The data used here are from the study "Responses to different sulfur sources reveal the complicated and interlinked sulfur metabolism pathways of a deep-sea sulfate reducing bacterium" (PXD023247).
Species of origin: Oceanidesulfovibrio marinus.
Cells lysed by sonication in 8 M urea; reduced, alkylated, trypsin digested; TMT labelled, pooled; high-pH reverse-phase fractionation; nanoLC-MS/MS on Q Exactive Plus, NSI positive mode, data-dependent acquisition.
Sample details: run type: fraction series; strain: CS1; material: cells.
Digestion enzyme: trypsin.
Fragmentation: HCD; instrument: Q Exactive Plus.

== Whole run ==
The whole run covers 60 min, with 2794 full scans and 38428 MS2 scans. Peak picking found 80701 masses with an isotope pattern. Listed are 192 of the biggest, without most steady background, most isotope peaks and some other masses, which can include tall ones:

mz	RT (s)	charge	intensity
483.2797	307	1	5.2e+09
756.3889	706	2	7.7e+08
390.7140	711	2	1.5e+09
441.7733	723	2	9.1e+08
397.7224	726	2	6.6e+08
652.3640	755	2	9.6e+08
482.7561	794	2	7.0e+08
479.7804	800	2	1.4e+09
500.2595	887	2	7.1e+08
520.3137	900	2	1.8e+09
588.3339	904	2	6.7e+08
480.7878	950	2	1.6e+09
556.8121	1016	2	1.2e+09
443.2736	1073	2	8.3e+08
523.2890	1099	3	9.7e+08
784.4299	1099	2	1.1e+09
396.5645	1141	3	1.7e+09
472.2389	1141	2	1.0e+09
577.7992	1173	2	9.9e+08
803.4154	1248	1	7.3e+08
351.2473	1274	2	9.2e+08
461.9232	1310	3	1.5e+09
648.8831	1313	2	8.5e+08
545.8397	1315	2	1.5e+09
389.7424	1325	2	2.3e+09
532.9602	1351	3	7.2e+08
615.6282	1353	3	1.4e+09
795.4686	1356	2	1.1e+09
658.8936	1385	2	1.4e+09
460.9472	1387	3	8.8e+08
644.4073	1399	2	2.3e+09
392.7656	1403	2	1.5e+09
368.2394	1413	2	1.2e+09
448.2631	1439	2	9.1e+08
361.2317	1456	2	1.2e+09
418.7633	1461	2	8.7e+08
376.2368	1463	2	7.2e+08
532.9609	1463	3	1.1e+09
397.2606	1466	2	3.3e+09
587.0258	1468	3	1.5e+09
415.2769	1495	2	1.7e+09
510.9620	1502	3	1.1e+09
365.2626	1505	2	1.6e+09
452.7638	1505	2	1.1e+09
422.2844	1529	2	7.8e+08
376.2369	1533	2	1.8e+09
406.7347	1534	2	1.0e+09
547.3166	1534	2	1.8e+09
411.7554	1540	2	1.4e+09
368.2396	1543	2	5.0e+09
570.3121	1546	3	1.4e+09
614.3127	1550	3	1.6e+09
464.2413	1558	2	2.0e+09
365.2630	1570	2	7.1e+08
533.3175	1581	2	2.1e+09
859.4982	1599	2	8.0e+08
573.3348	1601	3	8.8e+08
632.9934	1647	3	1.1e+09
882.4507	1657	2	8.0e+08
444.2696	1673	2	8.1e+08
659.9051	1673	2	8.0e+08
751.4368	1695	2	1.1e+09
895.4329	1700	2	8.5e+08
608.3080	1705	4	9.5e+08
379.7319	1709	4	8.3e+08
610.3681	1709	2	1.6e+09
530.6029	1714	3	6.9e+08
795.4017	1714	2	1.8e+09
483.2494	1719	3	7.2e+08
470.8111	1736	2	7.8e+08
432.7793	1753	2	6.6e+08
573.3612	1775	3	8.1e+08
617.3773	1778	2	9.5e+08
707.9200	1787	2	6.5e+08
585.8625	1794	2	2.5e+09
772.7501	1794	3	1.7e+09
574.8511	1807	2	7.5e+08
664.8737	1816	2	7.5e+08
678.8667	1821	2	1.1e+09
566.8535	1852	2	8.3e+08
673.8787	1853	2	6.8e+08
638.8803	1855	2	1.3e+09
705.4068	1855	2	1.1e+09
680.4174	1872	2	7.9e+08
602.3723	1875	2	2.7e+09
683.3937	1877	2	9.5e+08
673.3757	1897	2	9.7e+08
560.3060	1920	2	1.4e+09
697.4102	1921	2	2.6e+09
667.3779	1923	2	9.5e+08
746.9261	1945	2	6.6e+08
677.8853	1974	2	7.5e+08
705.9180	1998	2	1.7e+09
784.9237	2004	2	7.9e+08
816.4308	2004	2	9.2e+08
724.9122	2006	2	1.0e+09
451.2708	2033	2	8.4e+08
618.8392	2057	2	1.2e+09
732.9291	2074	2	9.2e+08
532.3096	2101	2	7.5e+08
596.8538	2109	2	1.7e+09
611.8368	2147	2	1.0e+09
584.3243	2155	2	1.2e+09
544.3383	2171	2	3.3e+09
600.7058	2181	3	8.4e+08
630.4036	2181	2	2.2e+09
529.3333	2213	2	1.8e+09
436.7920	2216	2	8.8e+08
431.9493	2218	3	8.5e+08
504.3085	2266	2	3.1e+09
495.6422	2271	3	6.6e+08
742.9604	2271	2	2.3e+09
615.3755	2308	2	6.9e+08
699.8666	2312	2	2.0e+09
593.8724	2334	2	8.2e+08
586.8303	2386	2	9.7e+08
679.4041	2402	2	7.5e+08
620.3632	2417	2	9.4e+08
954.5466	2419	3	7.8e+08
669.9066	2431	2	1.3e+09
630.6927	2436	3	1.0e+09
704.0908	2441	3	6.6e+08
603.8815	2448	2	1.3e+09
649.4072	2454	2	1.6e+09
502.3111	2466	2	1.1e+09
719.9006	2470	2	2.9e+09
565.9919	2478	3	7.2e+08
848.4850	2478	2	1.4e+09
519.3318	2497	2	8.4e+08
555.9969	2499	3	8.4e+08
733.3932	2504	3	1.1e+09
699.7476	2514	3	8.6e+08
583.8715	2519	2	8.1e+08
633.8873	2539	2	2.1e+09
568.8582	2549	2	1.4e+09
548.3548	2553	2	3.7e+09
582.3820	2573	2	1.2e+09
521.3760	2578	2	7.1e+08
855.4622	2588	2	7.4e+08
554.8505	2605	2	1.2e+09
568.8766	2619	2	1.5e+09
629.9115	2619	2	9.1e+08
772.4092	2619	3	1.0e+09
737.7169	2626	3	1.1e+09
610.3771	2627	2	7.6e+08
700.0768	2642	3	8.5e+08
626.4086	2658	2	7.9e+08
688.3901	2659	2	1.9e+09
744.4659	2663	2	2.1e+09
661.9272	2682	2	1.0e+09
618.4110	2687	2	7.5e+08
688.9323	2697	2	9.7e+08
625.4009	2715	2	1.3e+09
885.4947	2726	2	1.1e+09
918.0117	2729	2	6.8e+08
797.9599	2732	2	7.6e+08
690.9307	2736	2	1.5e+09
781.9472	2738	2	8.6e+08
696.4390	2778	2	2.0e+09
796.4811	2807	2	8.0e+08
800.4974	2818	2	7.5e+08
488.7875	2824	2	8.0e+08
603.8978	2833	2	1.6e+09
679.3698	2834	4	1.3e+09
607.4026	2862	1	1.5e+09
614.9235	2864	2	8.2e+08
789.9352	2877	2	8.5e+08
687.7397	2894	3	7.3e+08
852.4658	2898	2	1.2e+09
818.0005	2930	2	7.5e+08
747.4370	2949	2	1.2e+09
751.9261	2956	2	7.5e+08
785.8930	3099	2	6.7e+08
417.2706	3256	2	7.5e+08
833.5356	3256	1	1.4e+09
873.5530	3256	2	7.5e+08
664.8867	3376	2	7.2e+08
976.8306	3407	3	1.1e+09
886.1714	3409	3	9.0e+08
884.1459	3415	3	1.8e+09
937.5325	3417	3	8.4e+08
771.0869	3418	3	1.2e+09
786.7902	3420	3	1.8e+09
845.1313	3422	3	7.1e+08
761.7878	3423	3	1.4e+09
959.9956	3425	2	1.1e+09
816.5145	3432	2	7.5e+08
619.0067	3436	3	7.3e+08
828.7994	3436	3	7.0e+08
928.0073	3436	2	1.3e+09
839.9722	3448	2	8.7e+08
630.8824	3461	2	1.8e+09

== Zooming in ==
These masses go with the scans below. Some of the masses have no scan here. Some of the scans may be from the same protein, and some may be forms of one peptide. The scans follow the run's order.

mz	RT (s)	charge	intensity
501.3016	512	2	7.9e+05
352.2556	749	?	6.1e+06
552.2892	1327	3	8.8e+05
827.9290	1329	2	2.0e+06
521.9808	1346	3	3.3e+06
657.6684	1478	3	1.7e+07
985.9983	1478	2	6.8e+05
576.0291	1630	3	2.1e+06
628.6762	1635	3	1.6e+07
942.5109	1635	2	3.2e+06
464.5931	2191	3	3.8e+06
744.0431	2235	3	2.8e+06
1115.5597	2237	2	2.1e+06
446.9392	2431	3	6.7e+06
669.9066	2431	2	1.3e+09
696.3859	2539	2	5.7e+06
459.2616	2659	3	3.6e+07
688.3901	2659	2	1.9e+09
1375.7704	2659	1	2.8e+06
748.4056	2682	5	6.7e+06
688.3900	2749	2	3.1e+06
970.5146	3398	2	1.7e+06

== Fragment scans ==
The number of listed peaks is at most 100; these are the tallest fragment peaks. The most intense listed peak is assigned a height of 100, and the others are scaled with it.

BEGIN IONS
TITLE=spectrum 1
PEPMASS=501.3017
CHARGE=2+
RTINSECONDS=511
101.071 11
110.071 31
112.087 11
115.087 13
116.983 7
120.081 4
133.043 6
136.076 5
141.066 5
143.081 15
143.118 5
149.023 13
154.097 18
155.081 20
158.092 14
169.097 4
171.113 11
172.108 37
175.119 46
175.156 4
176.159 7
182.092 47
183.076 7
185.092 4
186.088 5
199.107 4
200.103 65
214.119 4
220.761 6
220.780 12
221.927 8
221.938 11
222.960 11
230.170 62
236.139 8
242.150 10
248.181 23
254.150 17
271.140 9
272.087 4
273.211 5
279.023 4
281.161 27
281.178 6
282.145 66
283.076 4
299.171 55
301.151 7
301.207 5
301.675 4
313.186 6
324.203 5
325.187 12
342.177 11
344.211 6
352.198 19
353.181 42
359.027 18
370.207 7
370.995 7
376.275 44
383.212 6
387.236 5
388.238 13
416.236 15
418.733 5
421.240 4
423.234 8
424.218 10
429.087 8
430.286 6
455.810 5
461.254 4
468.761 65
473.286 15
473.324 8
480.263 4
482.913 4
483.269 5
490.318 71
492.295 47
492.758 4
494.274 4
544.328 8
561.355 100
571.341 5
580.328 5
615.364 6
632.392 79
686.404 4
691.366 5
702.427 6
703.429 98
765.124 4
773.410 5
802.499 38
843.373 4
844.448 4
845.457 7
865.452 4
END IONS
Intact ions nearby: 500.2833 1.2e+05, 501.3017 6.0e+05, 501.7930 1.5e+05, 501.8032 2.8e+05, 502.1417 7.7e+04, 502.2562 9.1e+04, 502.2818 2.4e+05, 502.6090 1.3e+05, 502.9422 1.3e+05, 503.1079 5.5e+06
Ranking:
* QAVAAANK[TMT6plex] (0.99)
Protein: Branched-chain amino acid ABC transporter substrate-binding protein (DQK91_04950, A0A6P1ZNW6)
Peak identities:
y(1)+ 376.275
y(2)+ 490.318
y(3)+ 561.355
y(4)+ 632.392
y(5)+ 703.429
y(6)+ 802.499
b(2)+ 200.103
b(3)+ 299.171
b(4)+ 370.207
y(2)-NH3+ 473.286
y(3)-NH3+ 544.328
y(4)-NH3+ 615.364
y(5)-NH3+ 686.404
b(2)-H2O+ 182.092
b(2)-NH3+ 183.076
b(3)-H2O+ 281.161
b(3)-NH3+ 282.145
b(4)-H2O+ 352.198
b(4)-NH3+ 353.181
b(5)-H2O+ 423.234
b(5)-NH3+ 424.218
b(6)-H2O+ 494.274
a(1)+ 101.071
a(2)+ 172.108
prec-H2O++ 492.295
int. AA-CO 115.087
int. AA 143.081
int. AV-CO 143.118
int. AN-CO 158.092
int. AV 171.113
int. AN 186.088
int. AAA 214.119
int. AVA 242.150
int. AVAA 313.186
intact tag 230.170

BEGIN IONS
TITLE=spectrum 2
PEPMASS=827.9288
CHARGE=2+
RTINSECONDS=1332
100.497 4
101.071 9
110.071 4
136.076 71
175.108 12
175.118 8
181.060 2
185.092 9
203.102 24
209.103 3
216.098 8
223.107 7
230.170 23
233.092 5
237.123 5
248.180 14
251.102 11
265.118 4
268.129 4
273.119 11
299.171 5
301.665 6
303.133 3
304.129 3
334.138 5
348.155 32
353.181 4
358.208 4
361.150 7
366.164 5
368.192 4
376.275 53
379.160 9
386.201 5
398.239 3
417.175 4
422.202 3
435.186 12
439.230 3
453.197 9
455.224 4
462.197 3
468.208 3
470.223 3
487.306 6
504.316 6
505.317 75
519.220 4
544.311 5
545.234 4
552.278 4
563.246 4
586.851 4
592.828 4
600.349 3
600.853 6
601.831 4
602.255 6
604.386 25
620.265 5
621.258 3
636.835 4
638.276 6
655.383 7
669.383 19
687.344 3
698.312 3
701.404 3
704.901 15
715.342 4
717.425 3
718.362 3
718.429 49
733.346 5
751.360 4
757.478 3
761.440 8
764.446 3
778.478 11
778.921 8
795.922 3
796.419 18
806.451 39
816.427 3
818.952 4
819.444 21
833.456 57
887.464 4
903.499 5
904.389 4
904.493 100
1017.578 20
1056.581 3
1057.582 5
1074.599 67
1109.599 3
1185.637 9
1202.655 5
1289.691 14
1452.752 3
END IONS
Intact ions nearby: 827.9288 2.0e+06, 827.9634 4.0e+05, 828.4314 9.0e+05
Ranking:
* TTYSQGLADNVEK[TMT6plex] (0.99)
Protein: Branched-chain amino acid ABC transporter substrate-binding protein (DQK91_04950, A0A6P1ZNW6)
Peak identities:
y(1)+ 376.275
y(2)+ 505.317
y(3)+ 604.386
y(4)+ 718.429
y(5)+ 833.456
y(6)+ 904.493
y(7)+ 1017.578
y(8)+ 1074.599
y(9)+ 1202.655
y(9)++ 601.831
y(10)+ 1289.691
y(11)+ 1452.752
b(2)+ 203.102
b(3)+ 366.164
b(4)+ 453.197
b(6)+ 638.276
b(7)+ 751.360
y(2)-H2O+ 487.306
y(4)-NH3+ 701.404
y(5)-NH3+ 816.427
y(6)-NH3+ 887.464
y(8)-H2O+ 1056.581
y(9)-NH3+ 1185.637
y(9)-H2O++ 592.828
y(10)-NH3++ 636.835
y(11)-NH3++ 718.362
b(2)-H2O+ 185.092
b(3)-H2O+ 348.155
b(4)-H2O+ 435.186
b(5)-H2O+ 563.246
b(6)-H2O+ 620.265
b(7)-H2O+ 733.346
a(2)+ 175.108
int. SQ 216.098
int. YS-CO 223.107
int. YS-H2O 233.092
int. TY-CO 237.123
int. YS 251.102
int. TY 265.118
int. SQG 273.119
int. QGL 299.171
int. YSQ-H2O 361.150
int. YSQ 379.160
int. SQGL 386.201
immonium Q 101.071
immonium Y 136.076
intact tag 230.170

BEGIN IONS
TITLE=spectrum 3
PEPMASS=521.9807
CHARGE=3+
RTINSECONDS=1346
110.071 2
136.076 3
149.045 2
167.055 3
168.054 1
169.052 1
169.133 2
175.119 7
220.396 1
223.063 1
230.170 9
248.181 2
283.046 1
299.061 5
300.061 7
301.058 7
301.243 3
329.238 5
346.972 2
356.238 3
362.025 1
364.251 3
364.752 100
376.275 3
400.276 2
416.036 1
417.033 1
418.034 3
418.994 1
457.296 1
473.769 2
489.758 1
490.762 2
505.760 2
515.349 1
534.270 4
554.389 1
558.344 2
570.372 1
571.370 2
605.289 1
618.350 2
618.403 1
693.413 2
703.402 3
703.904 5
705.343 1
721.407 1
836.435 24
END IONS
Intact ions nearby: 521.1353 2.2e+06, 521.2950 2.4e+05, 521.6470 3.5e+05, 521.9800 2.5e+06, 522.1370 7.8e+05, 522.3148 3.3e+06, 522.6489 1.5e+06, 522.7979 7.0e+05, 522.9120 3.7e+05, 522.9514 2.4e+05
Ranking:
* [TMT6plex]-VAGTYDPVK[TMT6plex]R (0.99)
Protein: PNPLA domain-containing protein (E8L03_05415, A0ABX6NDT2)
Peak identities:
y(1)+ 175.119
y(4)++ 364.752
y(9)++ 618.350
b(1)+ 329.238
b(2)+ 400.276
b(3)+ 457.296
b(4)+ 558.344
b(5)+ 721.407
b(6)+ 836.435
y(2)-NH3+ 515.349
y(4)-NH3++ 356.238
b(5)-H2O+ 703.402
a(1)+ 301.243
a(5)+ 693.413
int. PVK[TMT6plex] 554.389
immonium Y 136.076
intact tag 230.170

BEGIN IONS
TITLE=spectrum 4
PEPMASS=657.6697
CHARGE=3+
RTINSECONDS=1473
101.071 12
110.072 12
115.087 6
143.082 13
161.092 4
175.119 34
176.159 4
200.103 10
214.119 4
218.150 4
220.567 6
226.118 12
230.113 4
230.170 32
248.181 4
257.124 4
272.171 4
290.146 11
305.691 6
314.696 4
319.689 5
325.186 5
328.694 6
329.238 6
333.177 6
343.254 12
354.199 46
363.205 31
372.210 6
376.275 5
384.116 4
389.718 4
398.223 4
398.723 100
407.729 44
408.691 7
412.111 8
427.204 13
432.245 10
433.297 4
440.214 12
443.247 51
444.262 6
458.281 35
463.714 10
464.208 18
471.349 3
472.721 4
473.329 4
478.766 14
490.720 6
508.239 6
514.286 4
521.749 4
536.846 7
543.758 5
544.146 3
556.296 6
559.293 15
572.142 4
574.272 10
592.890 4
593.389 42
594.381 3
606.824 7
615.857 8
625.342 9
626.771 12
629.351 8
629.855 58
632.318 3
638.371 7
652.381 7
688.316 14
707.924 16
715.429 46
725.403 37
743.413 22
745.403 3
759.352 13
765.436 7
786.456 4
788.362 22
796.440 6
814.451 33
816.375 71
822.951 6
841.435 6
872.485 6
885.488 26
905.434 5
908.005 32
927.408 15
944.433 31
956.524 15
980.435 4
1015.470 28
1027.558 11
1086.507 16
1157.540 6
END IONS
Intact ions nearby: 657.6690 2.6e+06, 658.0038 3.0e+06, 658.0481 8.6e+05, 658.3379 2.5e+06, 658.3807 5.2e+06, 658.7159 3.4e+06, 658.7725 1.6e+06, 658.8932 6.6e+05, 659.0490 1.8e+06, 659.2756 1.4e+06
Ranking:
* [TMT6plex]-IDPTSAAAAQGANFHDR (0.99)
Protein: PNPLA domain-containing protein (E8L03_05415, A0ABX6NDT2)
Peak identities:
y(1)+ 175.119
y(2)+ 290.146
y(3)+ 427.204
y(4)+ 574.272
y(5)+ 688.316
y(6)+ 759.352
y(7)+ 816.375
y(7)++ 408.691
y(8)+ 944.433
y(8)++ 472.721
y(9)+ 1015.470
y(9)++ 508.239
y(10)+ 1086.507
y(10)++ 543.758
y(11)+ 1157.540
b(1)+ 343.254
b(2)+ 458.281
b(5)+ 743.413
b(6)+ 814.451
b(7)+ 885.488
b(8)+ 956.524
b(9)+ 1027.558
b(15)++ 841.435
y(8)-NH3+ 927.408
y(8)-H2O++ 463.714
y(8)-NH3++ 464.208
b(4)-H2O+ 638.371
b(5)-H2O+ 725.403
b(6)-H2O+ 796.440
a(6)+ 786.456
int. AAA 214.119
int. SAA 230.113
int. AQG 257.124
immonium Q 101.071
immonium H 110.072
intact tag 230.170

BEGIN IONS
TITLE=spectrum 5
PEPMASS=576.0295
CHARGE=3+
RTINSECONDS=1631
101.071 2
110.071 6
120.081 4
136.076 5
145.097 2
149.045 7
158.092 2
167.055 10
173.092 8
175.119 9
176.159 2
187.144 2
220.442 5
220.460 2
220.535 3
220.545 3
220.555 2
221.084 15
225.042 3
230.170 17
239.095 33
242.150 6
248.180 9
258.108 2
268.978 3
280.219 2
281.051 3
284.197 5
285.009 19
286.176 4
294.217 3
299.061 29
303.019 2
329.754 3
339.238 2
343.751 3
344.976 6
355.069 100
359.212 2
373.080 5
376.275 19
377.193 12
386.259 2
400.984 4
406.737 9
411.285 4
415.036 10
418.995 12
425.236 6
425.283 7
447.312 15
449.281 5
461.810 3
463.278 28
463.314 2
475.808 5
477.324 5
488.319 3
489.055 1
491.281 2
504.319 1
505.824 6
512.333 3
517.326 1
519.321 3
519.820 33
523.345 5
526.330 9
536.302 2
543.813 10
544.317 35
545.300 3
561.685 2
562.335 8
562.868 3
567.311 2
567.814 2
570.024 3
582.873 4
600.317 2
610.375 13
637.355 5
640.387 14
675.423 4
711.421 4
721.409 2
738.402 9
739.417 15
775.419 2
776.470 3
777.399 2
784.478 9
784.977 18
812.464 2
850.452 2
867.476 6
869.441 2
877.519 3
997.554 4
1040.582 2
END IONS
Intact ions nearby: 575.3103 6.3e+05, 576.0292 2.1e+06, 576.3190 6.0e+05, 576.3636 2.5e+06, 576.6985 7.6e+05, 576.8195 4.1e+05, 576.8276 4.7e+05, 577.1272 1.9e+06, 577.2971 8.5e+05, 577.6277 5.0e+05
Ranking:
* [TMT6plex]-K[TMT6plex]VYTTIDAK[TMT6plex] (0.90)
Protein: PNPLA domain-containing protein (E8L03_05415, A0ABX6NDT2)
Peak identities:
y(1)+ 376.275
y(2)+ 447.312
y(3)+ 562.335
y(4)+ 675.423
y(5)+ 776.470
y(6)+ 877.519
y(7)+ 1040.582
b(1)++ 294.217
b(2)++ 343.751
b(3)++ 425.283
b(4)++ 475.808
b(5)++ 526.330
b(6)++ 582.873
b(7)++ 640.387
b(5)-H2O++ 517.326
prec-H2O+++ 570.024
immonium Y 136.076
intact tag 230.170

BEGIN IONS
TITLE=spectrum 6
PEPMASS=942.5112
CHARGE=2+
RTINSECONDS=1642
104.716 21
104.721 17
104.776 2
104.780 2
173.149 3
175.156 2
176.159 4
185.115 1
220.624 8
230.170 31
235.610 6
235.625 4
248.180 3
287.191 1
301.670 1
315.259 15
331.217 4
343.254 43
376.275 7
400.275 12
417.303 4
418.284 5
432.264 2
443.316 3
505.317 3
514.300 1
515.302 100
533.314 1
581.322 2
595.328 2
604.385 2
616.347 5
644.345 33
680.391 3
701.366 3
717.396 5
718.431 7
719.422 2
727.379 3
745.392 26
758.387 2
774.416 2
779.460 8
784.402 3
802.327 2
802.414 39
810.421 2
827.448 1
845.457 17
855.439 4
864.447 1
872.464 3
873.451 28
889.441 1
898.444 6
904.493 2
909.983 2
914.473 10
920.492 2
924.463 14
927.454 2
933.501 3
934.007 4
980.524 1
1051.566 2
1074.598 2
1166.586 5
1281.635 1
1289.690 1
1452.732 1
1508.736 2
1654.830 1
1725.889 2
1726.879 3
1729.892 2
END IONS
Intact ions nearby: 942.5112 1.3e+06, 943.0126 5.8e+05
Relative to scan 2, the neutral mass is about 229.16 Da heavier. The peaks in common include scan 2's y(1)+, y(2)+, y(3)+, y(4)+, y(6)+, y(8)+ and y(10)+. Shifted by that mass: that scan's b(2)+ to 432.264, b(3)+ to 595.328, b(7)+ to 980.524.
Ranking:
* [TMT6plex]-TTYSQGLADNVEK[TMT6plex] (0.90)
Protein: Branched-chain amino acid ABC transporter substrate-binding protein (DQK91_04950, A0A6P1ZNW6)
Peak identities:
y(1)+ 376.275
y(2)+ 505.317
y(3)+ 604.385
y(4)+ 718.431
y(6)+ 904.493
y(8)+ 1074.598
y(10)+ 1289.690
b(1)+ 331.217
b(2)+ 432.264
b(3)+ 595.328
b(5)+ 810.421
b(7)+ 980.524
b(8)+ 1051.566
b(9)+ 1166.586
b(12)+ 1508.736
prec-H2O++ 933.501
prec-NH3++ 934.007
intact tag 230.170

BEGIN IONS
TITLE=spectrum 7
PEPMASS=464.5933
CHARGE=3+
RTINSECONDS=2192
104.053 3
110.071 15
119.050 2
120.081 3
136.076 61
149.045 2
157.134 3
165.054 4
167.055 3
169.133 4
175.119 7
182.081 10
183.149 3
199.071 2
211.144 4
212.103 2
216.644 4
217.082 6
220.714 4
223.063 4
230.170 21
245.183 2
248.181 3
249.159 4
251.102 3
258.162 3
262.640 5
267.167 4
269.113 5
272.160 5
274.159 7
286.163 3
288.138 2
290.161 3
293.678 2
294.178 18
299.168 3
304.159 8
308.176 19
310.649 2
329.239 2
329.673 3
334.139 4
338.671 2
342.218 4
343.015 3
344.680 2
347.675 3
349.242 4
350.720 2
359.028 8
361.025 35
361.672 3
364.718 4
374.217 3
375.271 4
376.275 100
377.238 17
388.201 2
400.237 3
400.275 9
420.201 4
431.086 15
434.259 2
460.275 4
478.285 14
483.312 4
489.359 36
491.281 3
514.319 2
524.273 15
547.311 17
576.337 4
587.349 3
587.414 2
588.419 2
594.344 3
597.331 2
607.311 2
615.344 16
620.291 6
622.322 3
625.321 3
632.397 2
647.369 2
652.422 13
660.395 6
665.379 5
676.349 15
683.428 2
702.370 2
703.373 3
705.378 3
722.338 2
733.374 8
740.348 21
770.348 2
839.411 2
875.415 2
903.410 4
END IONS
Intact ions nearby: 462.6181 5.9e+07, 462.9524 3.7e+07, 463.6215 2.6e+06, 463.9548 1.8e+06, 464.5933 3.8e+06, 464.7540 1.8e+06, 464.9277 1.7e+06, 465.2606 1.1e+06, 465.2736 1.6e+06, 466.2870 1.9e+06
Ranking:
* [TMT6plex]-FM[Oxidation]TDYLK[TMT6plex] (0.99)
Protein: Branched-chain amino acid ABC transporter substrate-binding protein (DQK91_04950, A0A6P1ZNW6)
Peak identities:
y(1)+ 376.275
y(2)+ 489.359
y(2)++ 245.183
y(3)+ 652.422
b(1)+ 377.238
b(2)+ 524.273
b(3)+ 625.321
b(4)+ 740.348
b(5)+ 903.410
b(2)-CH4SO+ 460.275
b(3)-H2O+ 607.311
b(4)-CH4SO+ 676.349
b(4)-H2O+ 722.338
b(5)-CH4SO+ 839.411
a(1)+ 349.242
a(3)+ 597.331
a(5)+ 875.415
immonium M 104.053
immonium F 120.081
immonium Y 136.076
intact tag 230.170

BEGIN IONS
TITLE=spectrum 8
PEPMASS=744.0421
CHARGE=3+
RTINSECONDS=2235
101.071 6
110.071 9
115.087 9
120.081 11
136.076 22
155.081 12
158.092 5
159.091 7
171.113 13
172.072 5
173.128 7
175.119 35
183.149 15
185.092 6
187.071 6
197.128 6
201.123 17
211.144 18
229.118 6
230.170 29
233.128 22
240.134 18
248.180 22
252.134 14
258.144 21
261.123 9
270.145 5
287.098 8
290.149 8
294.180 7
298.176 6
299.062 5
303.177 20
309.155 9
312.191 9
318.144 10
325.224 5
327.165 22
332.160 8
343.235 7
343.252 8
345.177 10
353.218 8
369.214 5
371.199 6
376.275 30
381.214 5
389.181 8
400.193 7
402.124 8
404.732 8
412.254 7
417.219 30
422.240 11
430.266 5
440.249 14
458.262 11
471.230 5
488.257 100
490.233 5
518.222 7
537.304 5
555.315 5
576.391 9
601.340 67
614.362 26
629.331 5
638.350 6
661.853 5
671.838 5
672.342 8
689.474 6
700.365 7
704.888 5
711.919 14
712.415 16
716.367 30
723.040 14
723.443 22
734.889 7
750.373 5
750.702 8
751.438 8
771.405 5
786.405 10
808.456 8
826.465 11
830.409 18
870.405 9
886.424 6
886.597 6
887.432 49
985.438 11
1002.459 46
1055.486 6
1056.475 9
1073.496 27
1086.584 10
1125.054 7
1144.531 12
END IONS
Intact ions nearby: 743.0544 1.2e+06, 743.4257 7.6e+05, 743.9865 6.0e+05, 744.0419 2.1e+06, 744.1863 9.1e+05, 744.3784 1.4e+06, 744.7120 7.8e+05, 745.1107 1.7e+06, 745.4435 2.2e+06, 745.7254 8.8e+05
Ranking:
* IGSLSPLTGPYAADGNDIANGAR (0.99)
Protein: Branched-chain amino acid ABC transporter substrate-binding protein (DQK91_04950, A0A6P1ZNW6)
Peak identities:
y(1)+ 175.119
y(3)+ 303.177
y(4)+ 417.219
y(5)+ 488.257
y(6)+ 601.340
y(7)+ 716.367
y(8)+ 830.409
y(9)+ 887.432
y(10)+ 1002.459
y(11)+ 1073.496
y(12)+ 1144.531
b(2)+ 171.113
b(3)+ 258.144
b(5)+ 458.262
b(6)+ 555.315
b(9)+ 826.465
b(11)+ 1086.584
y(1)-NH3+ 158.092
y(4)-NH3+ 400.193
y(5)-NH3+ 471.230
y(9)-NH3+ 870.405
y(10)-NH3+ 985.438
y(11)-H2O+ 1055.486
y(11)-NH3+ 1056.475
b(3)-H2O+ 240.134
b(4)-H2O+ 353.218
b(5)-H2O+ 440.249
b(6)-H2O+ 537.304
b(8)-H2O+ 751.438
b(9)-H2O+ 808.456
a(5)+ 430.266
int. GP 155.081
int. GN 172.072
int. SL-CO 173.128
int. PL-CO 183.149
int. SP 185.092
int. AD 187.071
int. SL 201.123
int. PL 211.144
int. DI 229.118
int. PY-CO 233.128
int. PY 261.123
int. DGN 287.098
int. PLT-H2O 294.180
int. LSP 298.176
int. PLT 312.191
int. GPY 318.144
int. PYA 332.160
int. GSLS 345.177
int. PLTG 369.214
int. GPYA 389.181
int. DGND 402.124
int. PYAAD 518.222
int. PLTGPY 629.331
immonium Y 136.076

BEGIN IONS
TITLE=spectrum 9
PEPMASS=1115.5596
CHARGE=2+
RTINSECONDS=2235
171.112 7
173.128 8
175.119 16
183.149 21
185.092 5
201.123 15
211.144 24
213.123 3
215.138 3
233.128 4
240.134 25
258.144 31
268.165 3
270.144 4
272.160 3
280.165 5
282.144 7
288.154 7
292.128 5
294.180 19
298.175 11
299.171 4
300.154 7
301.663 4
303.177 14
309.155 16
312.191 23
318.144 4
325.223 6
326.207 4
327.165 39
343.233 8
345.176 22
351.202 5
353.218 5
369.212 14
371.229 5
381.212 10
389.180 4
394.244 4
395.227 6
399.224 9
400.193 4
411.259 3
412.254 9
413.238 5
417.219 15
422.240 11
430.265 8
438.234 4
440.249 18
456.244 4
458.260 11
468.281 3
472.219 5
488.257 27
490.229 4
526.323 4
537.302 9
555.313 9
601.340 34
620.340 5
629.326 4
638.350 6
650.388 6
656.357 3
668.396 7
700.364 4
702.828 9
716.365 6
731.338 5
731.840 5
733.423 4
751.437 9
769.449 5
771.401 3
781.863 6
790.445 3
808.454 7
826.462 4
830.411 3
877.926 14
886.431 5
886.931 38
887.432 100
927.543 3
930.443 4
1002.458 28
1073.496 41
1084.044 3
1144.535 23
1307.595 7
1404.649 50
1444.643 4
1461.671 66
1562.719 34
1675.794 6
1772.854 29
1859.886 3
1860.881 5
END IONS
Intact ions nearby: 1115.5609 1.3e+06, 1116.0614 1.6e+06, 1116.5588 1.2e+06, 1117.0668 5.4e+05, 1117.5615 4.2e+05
Same neutral mass as scan 8, at another charge and at about the same time. Shared peaks include that scan's y(5)+, y(6)+, y(7)+, y(8)+, y(9)+, y(10)+, y(11)+ and y(12)+.
Ranking:
* IGSLSPLTGPYAADGNDIANGAR (0.99)
Protein: Branched-chain amino acid ABC transporter substrate-binding protein (DQK91_04950, A0A6P1ZNW6)
Peak identities:
y(1)+ 175.119
y(3)+ 303.177
y(4)+ 417.219
y(5)+ 488.257
y(6)+ 601.340
y(7)+ 716.365
y(8)+ 830.411
y(9)+ 887.432
y(10)+ 1002.458
y(11)+ 1073.496
y(12)+ 1144.535
y(13)+ 1307.595
y(14)+ 1404.649
y(14)++ 702.828
y(15)+ 1461.671
y(15)++ 731.338
y(16)+ 1562.719
y(16)++ 781.863
y(17)+ 1675.794
y(18)+ 1772.854
y(18)++ 886.931
y(19)+ 1859.886
y(19)++ 930.443
b(2)+ 171.112
b(3)+ 258.144
b(4)+ 371.229
b(5)+ 458.260
b(6)+ 555.313
b(7)+ 668.396
b(8)+ 769.449
b(9)+ 826.462
y(4)-NH3+ 400.193
y(15)-NH3+ 1444.643
y(18)-H2O++ 877.926
b(3)-H2O+ 240.134
b(4)-H2O+ 353.218
b(5)-H2O+ 440.249
b(6)-H2O+ 537.302
b(7)-H2O+ 650.388
b(8)-H2O+ 751.437
b(9)-H2O+ 808.454
a(4)+ 343.233
a(5)+ 430.265
int. SL-CO 173.128
int. PL-CO 183.149
int. SP 185.092
int. SL 201.123
int. PL 211.144
int. LT 215.138
int. SLS-H2O 270.144
int. LTG 272.160
int. LSP-H2O 280.165
int. SLS 288.154
int. PLT-H2O 294.180
int. LSP 298.175
int. IAN 299.171
int. DIA 300.154
int. PLT 312.191
int. GPY 318.144
int. GSLS 345.176
int. PLTG 369.212
int. GPYA 389.180
int. SPLT 399.224
int. LSPL 411.259
int. PLTGPY 629.326
y(15)++ isotope 731.840
y(19)+ isotope 1860.881

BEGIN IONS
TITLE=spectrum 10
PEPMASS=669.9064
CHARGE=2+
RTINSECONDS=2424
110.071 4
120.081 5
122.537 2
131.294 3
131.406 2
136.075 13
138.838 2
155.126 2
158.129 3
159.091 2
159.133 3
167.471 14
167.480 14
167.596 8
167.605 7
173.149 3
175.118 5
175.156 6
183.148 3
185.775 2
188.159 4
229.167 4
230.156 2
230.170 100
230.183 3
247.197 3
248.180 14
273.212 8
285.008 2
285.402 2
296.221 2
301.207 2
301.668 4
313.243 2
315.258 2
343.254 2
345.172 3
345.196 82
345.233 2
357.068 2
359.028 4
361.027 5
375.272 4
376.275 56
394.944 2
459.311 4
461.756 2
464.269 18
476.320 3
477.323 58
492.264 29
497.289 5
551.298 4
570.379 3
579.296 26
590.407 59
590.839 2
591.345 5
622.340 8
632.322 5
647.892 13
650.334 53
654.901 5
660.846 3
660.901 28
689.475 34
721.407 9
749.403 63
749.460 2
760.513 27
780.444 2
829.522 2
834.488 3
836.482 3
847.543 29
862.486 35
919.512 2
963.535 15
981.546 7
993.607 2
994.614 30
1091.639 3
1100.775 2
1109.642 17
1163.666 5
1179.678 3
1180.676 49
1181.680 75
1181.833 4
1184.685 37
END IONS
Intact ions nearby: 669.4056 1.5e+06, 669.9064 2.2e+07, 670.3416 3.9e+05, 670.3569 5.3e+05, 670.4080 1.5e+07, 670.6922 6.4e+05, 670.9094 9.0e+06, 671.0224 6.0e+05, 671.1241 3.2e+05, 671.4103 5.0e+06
Ranking:
* [TMT6plex]-DFSAVLTK[TMT6plex] (0.99)
Protein: Branched-chain amino acid ABC transporter substrate-binding protein (DQK91_04950, A0A6P1ZNW6)
Peak identities:
y(1)+ 376.275
y(2)+ 477.323
y(3)+ 590.407
y(4)+ 689.475
y(5)+ 760.513
y(6)+ 847.543
y(7)+ 994.614
b(1)+ 345.196
b(2)+ 492.264
b(3)+ 579.296
b(4)+ 650.334
b(5)+ 749.403
b(6)+ 862.486
b(7)+ 963.535
y(2)-H2O+ 459.311
b(4)-H2O+ 632.322
a(2)+ 464.269
a(3)+ 551.298
a(4)+ 622.340
a(5)+ 721.407
a(6)+ 834.488
prec-H2O++ 660.901
immonium F 120.081
intact tag 230.170

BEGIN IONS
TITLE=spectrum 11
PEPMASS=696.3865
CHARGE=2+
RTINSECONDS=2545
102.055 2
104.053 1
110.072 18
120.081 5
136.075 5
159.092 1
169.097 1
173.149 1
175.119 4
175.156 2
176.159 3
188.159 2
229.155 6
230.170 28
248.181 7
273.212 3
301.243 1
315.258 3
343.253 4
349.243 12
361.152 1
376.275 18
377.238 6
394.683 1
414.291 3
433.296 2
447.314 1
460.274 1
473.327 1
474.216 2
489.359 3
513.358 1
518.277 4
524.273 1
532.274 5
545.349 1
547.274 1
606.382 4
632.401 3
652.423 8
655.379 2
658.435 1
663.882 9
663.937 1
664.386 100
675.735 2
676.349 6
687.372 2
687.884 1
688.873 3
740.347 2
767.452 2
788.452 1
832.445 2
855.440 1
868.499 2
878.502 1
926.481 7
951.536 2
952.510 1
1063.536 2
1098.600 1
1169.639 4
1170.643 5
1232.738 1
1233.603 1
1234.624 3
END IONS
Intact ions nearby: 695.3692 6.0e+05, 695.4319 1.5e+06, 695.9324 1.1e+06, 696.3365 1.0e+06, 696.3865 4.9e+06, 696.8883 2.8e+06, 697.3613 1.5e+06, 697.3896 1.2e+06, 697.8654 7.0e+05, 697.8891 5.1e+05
Same neutral mass as scan 7, at another charge, but 6 min later. Recurring here: that scan's b(1)+, b(2)+, b(4)+, y(1)+, y(2)+ and y(3)+.
Ranking:
* [TMT6plex]-FM[Oxidation]TDYLK[TMT6plex] (0.99)
Protein: Branched-chain amino acid ABC transporter substrate-binding protein (DQK91_04950, A0A6P1ZNW6)
Peak identities:
y(1)+ 376.275
y(2)+ 489.359
y(3)+ 652.423
y(4)+ 767.452
y(5)+ 868.499
b(1)+ 377.238
b(2)+ 524.273
b(4)+ 740.347
y(6)-CH4SO+ 951.536
b(2)-CH4SO+ 460.274
b(4)-CH4SO+ 676.349
a(1)+ 349.243
prec-CH4SO++ 664.386
immonium M 104.053
immonium F 120.081
immonium Y 136.075
intact tag 230.170

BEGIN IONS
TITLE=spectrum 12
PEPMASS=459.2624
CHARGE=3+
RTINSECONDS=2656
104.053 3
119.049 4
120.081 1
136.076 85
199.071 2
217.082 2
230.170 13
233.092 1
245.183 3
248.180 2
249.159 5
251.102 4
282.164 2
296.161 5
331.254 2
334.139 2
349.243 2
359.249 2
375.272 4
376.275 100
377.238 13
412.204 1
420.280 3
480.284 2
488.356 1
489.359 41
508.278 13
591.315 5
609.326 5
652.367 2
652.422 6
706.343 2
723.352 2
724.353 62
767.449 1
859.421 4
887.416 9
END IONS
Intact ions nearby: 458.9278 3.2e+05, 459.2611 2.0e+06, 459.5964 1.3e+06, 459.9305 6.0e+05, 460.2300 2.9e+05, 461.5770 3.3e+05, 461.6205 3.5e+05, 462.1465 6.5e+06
Relative to scan 7, the neutral mass is about 15.99 Da lighter. Shared peaks include scan 7's b(1)+, y(1)+, y(2)+, y(2)++ and y(3)+. Moved by the same mass: scan 7's b(2)+ to 508.278, b(3)+ to 609.326, b(4)+ to 724.353, b(5)+ to 887.416.
Ranking:
* [TMT6plex]-FMTDYLK[TMT6plex] (0.99)
Protein: Branched-chain amino acid ABC transporter substrate-binding protein (DQK91_04950, A0A6P1ZNW6)
Peak identities:
y(1)+ 376.275
y(2)+ 489.359
y(2)++ 245.183
y(3)+ 652.422
y(4)+ 767.449
b(1)+ 377.238
b(2)+ 508.278
b(3)+ 609.326
b(4)+ 724.353
b(5)+ 887.416
y(1)-NH3+ 359.249
b(3)-H2O+ 591.315
b(4)-H2O+ 706.343
a(1)+ 349.243
a(2)+ 480.284
a(5)+ 859.421
int. TD-H2O 199.071
int. TD 217.082
immonium M 104.053
immonium F 120.081
immonium Y 136.076
intact tag 230.170

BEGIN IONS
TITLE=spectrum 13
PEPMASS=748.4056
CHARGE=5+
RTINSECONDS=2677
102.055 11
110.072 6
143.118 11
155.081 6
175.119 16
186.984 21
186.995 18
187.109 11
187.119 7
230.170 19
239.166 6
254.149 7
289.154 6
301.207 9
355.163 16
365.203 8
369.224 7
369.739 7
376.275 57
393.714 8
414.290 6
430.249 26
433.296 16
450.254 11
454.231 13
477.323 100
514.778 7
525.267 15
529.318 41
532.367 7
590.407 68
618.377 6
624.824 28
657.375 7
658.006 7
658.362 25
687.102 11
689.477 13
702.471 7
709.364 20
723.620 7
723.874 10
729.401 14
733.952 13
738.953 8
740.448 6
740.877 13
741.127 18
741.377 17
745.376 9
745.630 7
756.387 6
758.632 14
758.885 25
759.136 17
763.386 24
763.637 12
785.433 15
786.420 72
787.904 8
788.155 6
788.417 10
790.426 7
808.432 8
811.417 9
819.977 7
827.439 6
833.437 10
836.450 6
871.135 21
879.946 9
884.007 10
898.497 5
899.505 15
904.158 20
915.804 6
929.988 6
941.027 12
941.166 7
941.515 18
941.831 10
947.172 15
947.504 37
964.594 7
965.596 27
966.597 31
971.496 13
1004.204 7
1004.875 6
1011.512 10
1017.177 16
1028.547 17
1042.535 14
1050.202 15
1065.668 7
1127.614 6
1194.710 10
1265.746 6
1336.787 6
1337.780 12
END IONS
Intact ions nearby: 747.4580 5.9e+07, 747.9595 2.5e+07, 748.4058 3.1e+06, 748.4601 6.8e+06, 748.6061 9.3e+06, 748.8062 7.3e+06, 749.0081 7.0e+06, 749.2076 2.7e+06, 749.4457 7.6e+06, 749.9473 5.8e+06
Relative to scan 10, this peptide measures about 2399.19 Da heavier. Shared peaks include that scan's y(1)+, y(2)+, y(3)+ and y(4)+.
Ranking:
* [TMT6plex]-LAN[Deamidated]EAGIEVIEHDHVNQGDK[TMT6plex]DFSAVLTK[TMT6plex] (0.98)
Protein: Branched-chain amino acid ABC transporter substrate-binding protein (DQK91_04950, A0A6P1ZNW6)
Peak identities:
y(1)+ 376.275
y(2)+ 477.323
y(2)++ 239.166
y(3)+ 590.407
y(4)+ 689.477
y(9)++ 733.952
y(11)++ 819.977
y(12)++ 884.007
y(13)++ 941.027
y(17)+++ 790.426
y(18)+++ 833.437
y(19)+++ 871.135
y(20)+++ 904.158
y(21)+++ 947.172
b(2)+ 414.290
b(3)+ 529.318
b(4)+ 658.362
b(5)+ 729.401
b(6)+ 786.420
b(7)+ 899.505
b(8)+ 1028.547
b(9)+ 1127.614
b(13)++ 811.417
b(14)++ 879.946
b(16)+++ 658.006
b(24)+++ 1017.177
b(25)+++ 1050.202
b(8)-NH3+ 1011.512
immonium E 102.055
immonium H 110.072
intact tag 230.170
y(21)+++ isotope 947.504

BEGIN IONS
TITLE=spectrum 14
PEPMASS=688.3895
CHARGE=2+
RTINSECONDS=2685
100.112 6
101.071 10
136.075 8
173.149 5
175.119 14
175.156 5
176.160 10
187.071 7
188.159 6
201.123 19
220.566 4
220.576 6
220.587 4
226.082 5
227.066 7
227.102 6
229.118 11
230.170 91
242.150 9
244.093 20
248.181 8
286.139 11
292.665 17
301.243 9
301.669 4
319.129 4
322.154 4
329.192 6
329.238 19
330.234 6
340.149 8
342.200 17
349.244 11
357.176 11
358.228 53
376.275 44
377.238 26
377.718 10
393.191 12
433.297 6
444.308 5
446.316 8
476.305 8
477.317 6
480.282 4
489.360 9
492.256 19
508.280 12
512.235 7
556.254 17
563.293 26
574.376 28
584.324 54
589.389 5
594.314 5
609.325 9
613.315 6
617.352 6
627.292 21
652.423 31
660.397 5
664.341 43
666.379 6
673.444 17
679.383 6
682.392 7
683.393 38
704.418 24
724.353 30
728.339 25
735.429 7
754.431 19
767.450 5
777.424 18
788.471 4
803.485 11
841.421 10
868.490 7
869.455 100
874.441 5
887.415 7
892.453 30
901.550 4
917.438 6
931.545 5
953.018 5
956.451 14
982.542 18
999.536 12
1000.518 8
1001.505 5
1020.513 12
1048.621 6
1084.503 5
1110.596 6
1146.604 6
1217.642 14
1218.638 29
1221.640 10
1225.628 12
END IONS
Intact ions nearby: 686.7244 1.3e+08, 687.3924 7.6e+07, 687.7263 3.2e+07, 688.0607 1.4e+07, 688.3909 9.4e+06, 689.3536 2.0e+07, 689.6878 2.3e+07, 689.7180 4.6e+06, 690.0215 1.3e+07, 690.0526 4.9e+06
The same neutral mass as scan 12, in a different charge state and at about the same time. Recurring here: scan 12's b(2)+, b(3)+, b(4)+, b(5)+, y(1)+, y(2)+, y(3)+ and y(4)+.
Ranking:
* [TMT6plex]-FMTDYLK[TMT6plex] (0.99)
Protein: Branched-chain amino acid ABC transporter substrate-binding protein (DQK91_04950, A0A6P1ZNW6)
Peak identities:
y(1)+ 376.275
y(2)+ 489.360
y(3)+ 652.423
y(4)+ 767.450
y(5)+ 868.490
y(6)+ 999.536
b(1)+ 377.238
b(2)+ 508.280
b(3)+ 609.325
b(4)+ 724.353
b(5)+ 887.415
a(1)+ 349.244
a(2)+ 480.282
prec-H2O++ 679.383
immonium Y 136.075
intact tag 230.170
Probably mixed in: [TMT6plex]-QPEVADLQDLTAYAM[Oxidation]R/3 at m/z 689.35, with y(1)+ 175.119, y(2)+ 322.154, y(3)+ 393.191, y(4)+ 556.254, b(3)+ 584.324, y(5)+ 627.292, b(4)+ 683.393, y(6)+ 728.339, b(5)+ 754.431, y(7)+ 841.421, b(6)+ 869.455, y(8)+ 956.451, b(7)+ 982.542, y(9)+ 1084.503, b(8)+ 1110.596, b(9)+ 1225.628

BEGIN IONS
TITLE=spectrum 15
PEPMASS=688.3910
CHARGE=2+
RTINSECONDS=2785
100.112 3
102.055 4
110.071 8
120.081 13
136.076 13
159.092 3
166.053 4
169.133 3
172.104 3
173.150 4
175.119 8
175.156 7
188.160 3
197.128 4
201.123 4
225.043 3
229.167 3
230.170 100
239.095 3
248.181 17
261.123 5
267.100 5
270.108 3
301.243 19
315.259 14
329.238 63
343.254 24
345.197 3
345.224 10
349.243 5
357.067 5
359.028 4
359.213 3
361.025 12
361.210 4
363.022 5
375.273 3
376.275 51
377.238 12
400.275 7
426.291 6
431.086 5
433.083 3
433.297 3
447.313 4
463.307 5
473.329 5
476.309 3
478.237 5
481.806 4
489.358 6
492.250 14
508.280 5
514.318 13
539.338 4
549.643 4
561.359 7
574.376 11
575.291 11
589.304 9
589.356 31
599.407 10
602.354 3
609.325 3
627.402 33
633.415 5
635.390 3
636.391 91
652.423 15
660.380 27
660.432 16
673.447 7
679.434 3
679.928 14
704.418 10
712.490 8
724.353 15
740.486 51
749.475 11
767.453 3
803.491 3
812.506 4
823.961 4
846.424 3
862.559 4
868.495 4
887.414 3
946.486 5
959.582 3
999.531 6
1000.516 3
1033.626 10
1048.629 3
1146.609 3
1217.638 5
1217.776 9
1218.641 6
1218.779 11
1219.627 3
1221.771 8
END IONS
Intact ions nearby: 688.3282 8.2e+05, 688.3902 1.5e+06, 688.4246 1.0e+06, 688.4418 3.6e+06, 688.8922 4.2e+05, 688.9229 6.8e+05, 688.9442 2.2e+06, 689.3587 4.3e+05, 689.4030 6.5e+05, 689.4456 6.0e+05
The same neutral mass as scan 12, in a different charge state, but 2 min later. The peaks in common include scan 12's b(2)+, b(3)+, b(4)+, b(5)+, y(1)+, y(2)+, y(3)+ and y(4)+.
Ranking:
* [TMT6plex]-FMTDYLK[TMT6plex] (0.99)
Protein: Branched-chain amino acid ABC transporter substrate-binding protein (DQK91_04950, A0A6P1ZNW6)
Peak identities:
y(1)+ 376.275
y(2)+ 489.358
y(3)+ 652.423
y(4)+ 767.453
y(5)+ 868.495
y(6)+ 999.531
b(1)+ 377.238
b(2)+ 508.280
b(3)+ 609.325
b(4)+ 724.353
b(5)+ 887.414
y(3)-NH3+ 635.390
a(1)+ 349.243
immonium F 120.081
immonium Y 136.076
intact tag 230.170
Probably mixed in: [TMT6plex]-VFIDVPTK[TMT6plex]/2 at m/z 688.93, with b(2)+ 476.309, y(3)+ 574.376, y(4)+ 673.447, b(4)+ 704.418, y(7)+ 1048.629

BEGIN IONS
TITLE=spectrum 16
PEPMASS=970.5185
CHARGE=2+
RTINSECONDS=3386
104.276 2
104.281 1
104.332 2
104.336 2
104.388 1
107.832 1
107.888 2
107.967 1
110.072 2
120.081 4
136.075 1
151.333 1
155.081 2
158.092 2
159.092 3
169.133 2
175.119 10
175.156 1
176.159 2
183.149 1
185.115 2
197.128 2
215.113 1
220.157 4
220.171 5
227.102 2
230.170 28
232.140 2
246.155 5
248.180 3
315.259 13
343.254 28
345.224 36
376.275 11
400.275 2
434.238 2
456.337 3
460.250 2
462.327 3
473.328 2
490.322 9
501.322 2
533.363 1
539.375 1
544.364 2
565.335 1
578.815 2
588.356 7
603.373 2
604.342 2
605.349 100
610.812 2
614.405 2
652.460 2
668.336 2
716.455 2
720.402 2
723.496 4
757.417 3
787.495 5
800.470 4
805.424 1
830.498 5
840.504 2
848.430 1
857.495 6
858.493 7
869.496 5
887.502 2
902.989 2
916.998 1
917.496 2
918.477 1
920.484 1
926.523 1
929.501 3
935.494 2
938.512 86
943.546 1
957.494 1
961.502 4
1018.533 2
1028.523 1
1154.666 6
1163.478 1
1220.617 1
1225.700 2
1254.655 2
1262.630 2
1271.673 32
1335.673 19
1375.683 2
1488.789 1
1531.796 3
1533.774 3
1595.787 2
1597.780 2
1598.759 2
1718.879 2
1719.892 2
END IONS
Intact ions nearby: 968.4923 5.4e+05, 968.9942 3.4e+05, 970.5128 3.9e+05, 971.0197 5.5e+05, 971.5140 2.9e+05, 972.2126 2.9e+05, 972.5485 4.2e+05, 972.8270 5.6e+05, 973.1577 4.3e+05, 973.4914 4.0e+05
Ranking:
* [TMT6plex]-IFDPGVM[Oxidation]NTLFDLGR (0.90)
Protein: PNPLA domain-containing protein (E8L03_05415, A0ABX6NDT2)
Peak identities:
y(1)+ 175.119
y(2)+ 232.140
y(3)+ 345.224
y(4)+ 460.250
y(6)+ 720.402
y(8)+ 935.494
y(12)+ 1335.673
y(12)++ 668.336
y(14)+ 1597.780
b(1)+ 343.254
b(2)+ 490.322
b(3)+ 605.349
b(6)+ 858.493
b(9)+ 1220.617
b(12)+ 1595.787
y(1)-NH3+ 158.092
y(2)-NH3+ 215.113
y(9)-CH4SO+ 1018.533
y(11)-H2O++ 610.812
y(12)-CH4SO+ 1271.673
y(14)-CH4SO+ 1533.774
b(12)-CH4SO+ 1531.796
a(1)+ 315.259
a(2)+ 462.327
a(6)+ 830.498
prec-CH4SO++ 938.512
prec-H2O++ 961.502
int. PG 155.081
immonium F 120.081
intact tag 230.170

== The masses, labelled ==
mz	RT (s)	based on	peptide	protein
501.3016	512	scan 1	QAVAAANK[TMT6plex]	Branched-chain amino acid ABC transporter substrate-binding protein (A0A6P1ZNW6)
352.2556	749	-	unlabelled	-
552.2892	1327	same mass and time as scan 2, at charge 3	TTYSQGLADNVEK[TMT6plex]	Branched-chain amino acid ABC transporter substrate-binding protein (A0A6P1ZNW6)
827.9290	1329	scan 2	TTYSQGLADNVEK[TMT6plex]	Branched-chain amino acid ABC transporter substrate-binding protein (A0A6P1ZNW6)
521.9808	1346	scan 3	[TMT6plex]-VAGTYDPVK[TMT6plex]R	PNPLA domain-containing protein (A0ABX6NDT2)
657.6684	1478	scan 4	[TMT6plex]-IDPTSAAAAQGANFHDR	PNPLA domain-containing protein (A0ABX6NDT2)
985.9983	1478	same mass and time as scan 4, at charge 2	[TMT6plex]-IDPTSAAAAQGANFHDR	PNPLA domain-containing protein (A0ABX6NDT2)
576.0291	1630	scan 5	[TMT6plex]-K[TMT6plex]VYTTIDAK[TMT6plex]	PNPLA domain-containing protein (A0ABX6NDT2)
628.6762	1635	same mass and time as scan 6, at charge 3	[TMT6plex]-TTYSQGLADNVEK[TMT6plex]	Branched-chain amino acid ABC transporter substrate-binding protein (A0A6P1ZNW6)
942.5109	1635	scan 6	[TMT6plex]-TTYSQGLADNVEK[TMT6plex]	Branched-chain amino acid ABC transporter substrate-binding protein (A0A6P1ZNW6)
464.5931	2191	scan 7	[TMT6plex]-FM[Oxidation]TDYLK[TMT6plex]	Branched-chain amino acid ABC transporter substrate-binding protein (A0A6P1ZNW6)
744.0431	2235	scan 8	IGSLSPLTGPYAADGNDIANGAR	Branched-chain amino acid ABC transporter substrate-binding protein (A0A6P1ZNW6)
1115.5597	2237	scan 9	IGSLSPLTGPYAADGNDIANGAR	Branched-chain amino acid ABC transporter substrate-binding protein (A0A6P1ZNW6)
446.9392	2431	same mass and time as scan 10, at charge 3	[TMT6plex]-DFSAVLTK[TMT6plex]	Branched-chain amino acid ABC transporter substrate-binding protein (A0A6P1ZNW6)
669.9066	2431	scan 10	[TMT6plex]-DFSAVLTK[TMT6plex]	Branched-chain amino acid ABC transporter substrate-binding protein (A0A6P1ZNW6)
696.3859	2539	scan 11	[TMT6plex]-FM[Oxidation]TDYLK[TMT6plex]	Branched-chain amino acid ABC transporter substrate-binding protein (A0A6P1ZNW6)
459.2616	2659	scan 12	[TMT6plex]-FMTDYLK[TMT6plex]	Branched-chain amino acid ABC transporter substrate-binding protein (A0A6P1ZNW6)
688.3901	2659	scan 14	[TMT6plex]-FMTDYLK[TMT6plex]	Branched-chain amino acid ABC transporter substrate-binding protein (A0A6P1ZNW6)
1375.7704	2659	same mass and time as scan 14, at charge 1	[TMT6plex]-FMTDYLK[TMT6plex]	Branched-chain amino acid ABC transporter substrate-binding protein (A0A6P1ZNW6)
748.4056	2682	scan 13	[TMT6plex]-LAN[Deamidated]EAGIEVIEHDHVNQGDK[TMT6plex]DFSAVLTK[TMT6plex]	Branched-chain amino acid ABC transporter substrate-binding protein (A0A6P1ZNW6)
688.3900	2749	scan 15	[TMT6plex]-FMTDYLK[TMT6plex]	Branched-chain amino acid ABC transporter substrate-binding protein (A0A6P1ZNW6)
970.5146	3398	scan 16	[TMT6plex]-IFDPGVM[Oxidation]NTLFDLGR	PNPLA domain-containing protein (A0ABX6NDT2)

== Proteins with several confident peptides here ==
- Scans 1, 2, 6, 7, 8, 9, 10, 11, 12, 13, 14 and 15: 6 peptides of Branched-chain amino acid ABC transporter substrate-binding protein (DQK91_04950, A0A6P1ZNW6). These scans cover residues 30-52, 83-90, 157-163 and 174-214 of its 377 residues.
- Scans 3, 4, 5 and 16: 4 peptides of PNPLA domain-containing protein (E8L03_05415, A0ABX6NDT2). These scans cover residues 150-158, 284-300, 312-321 and 373-387 of its 405 residues.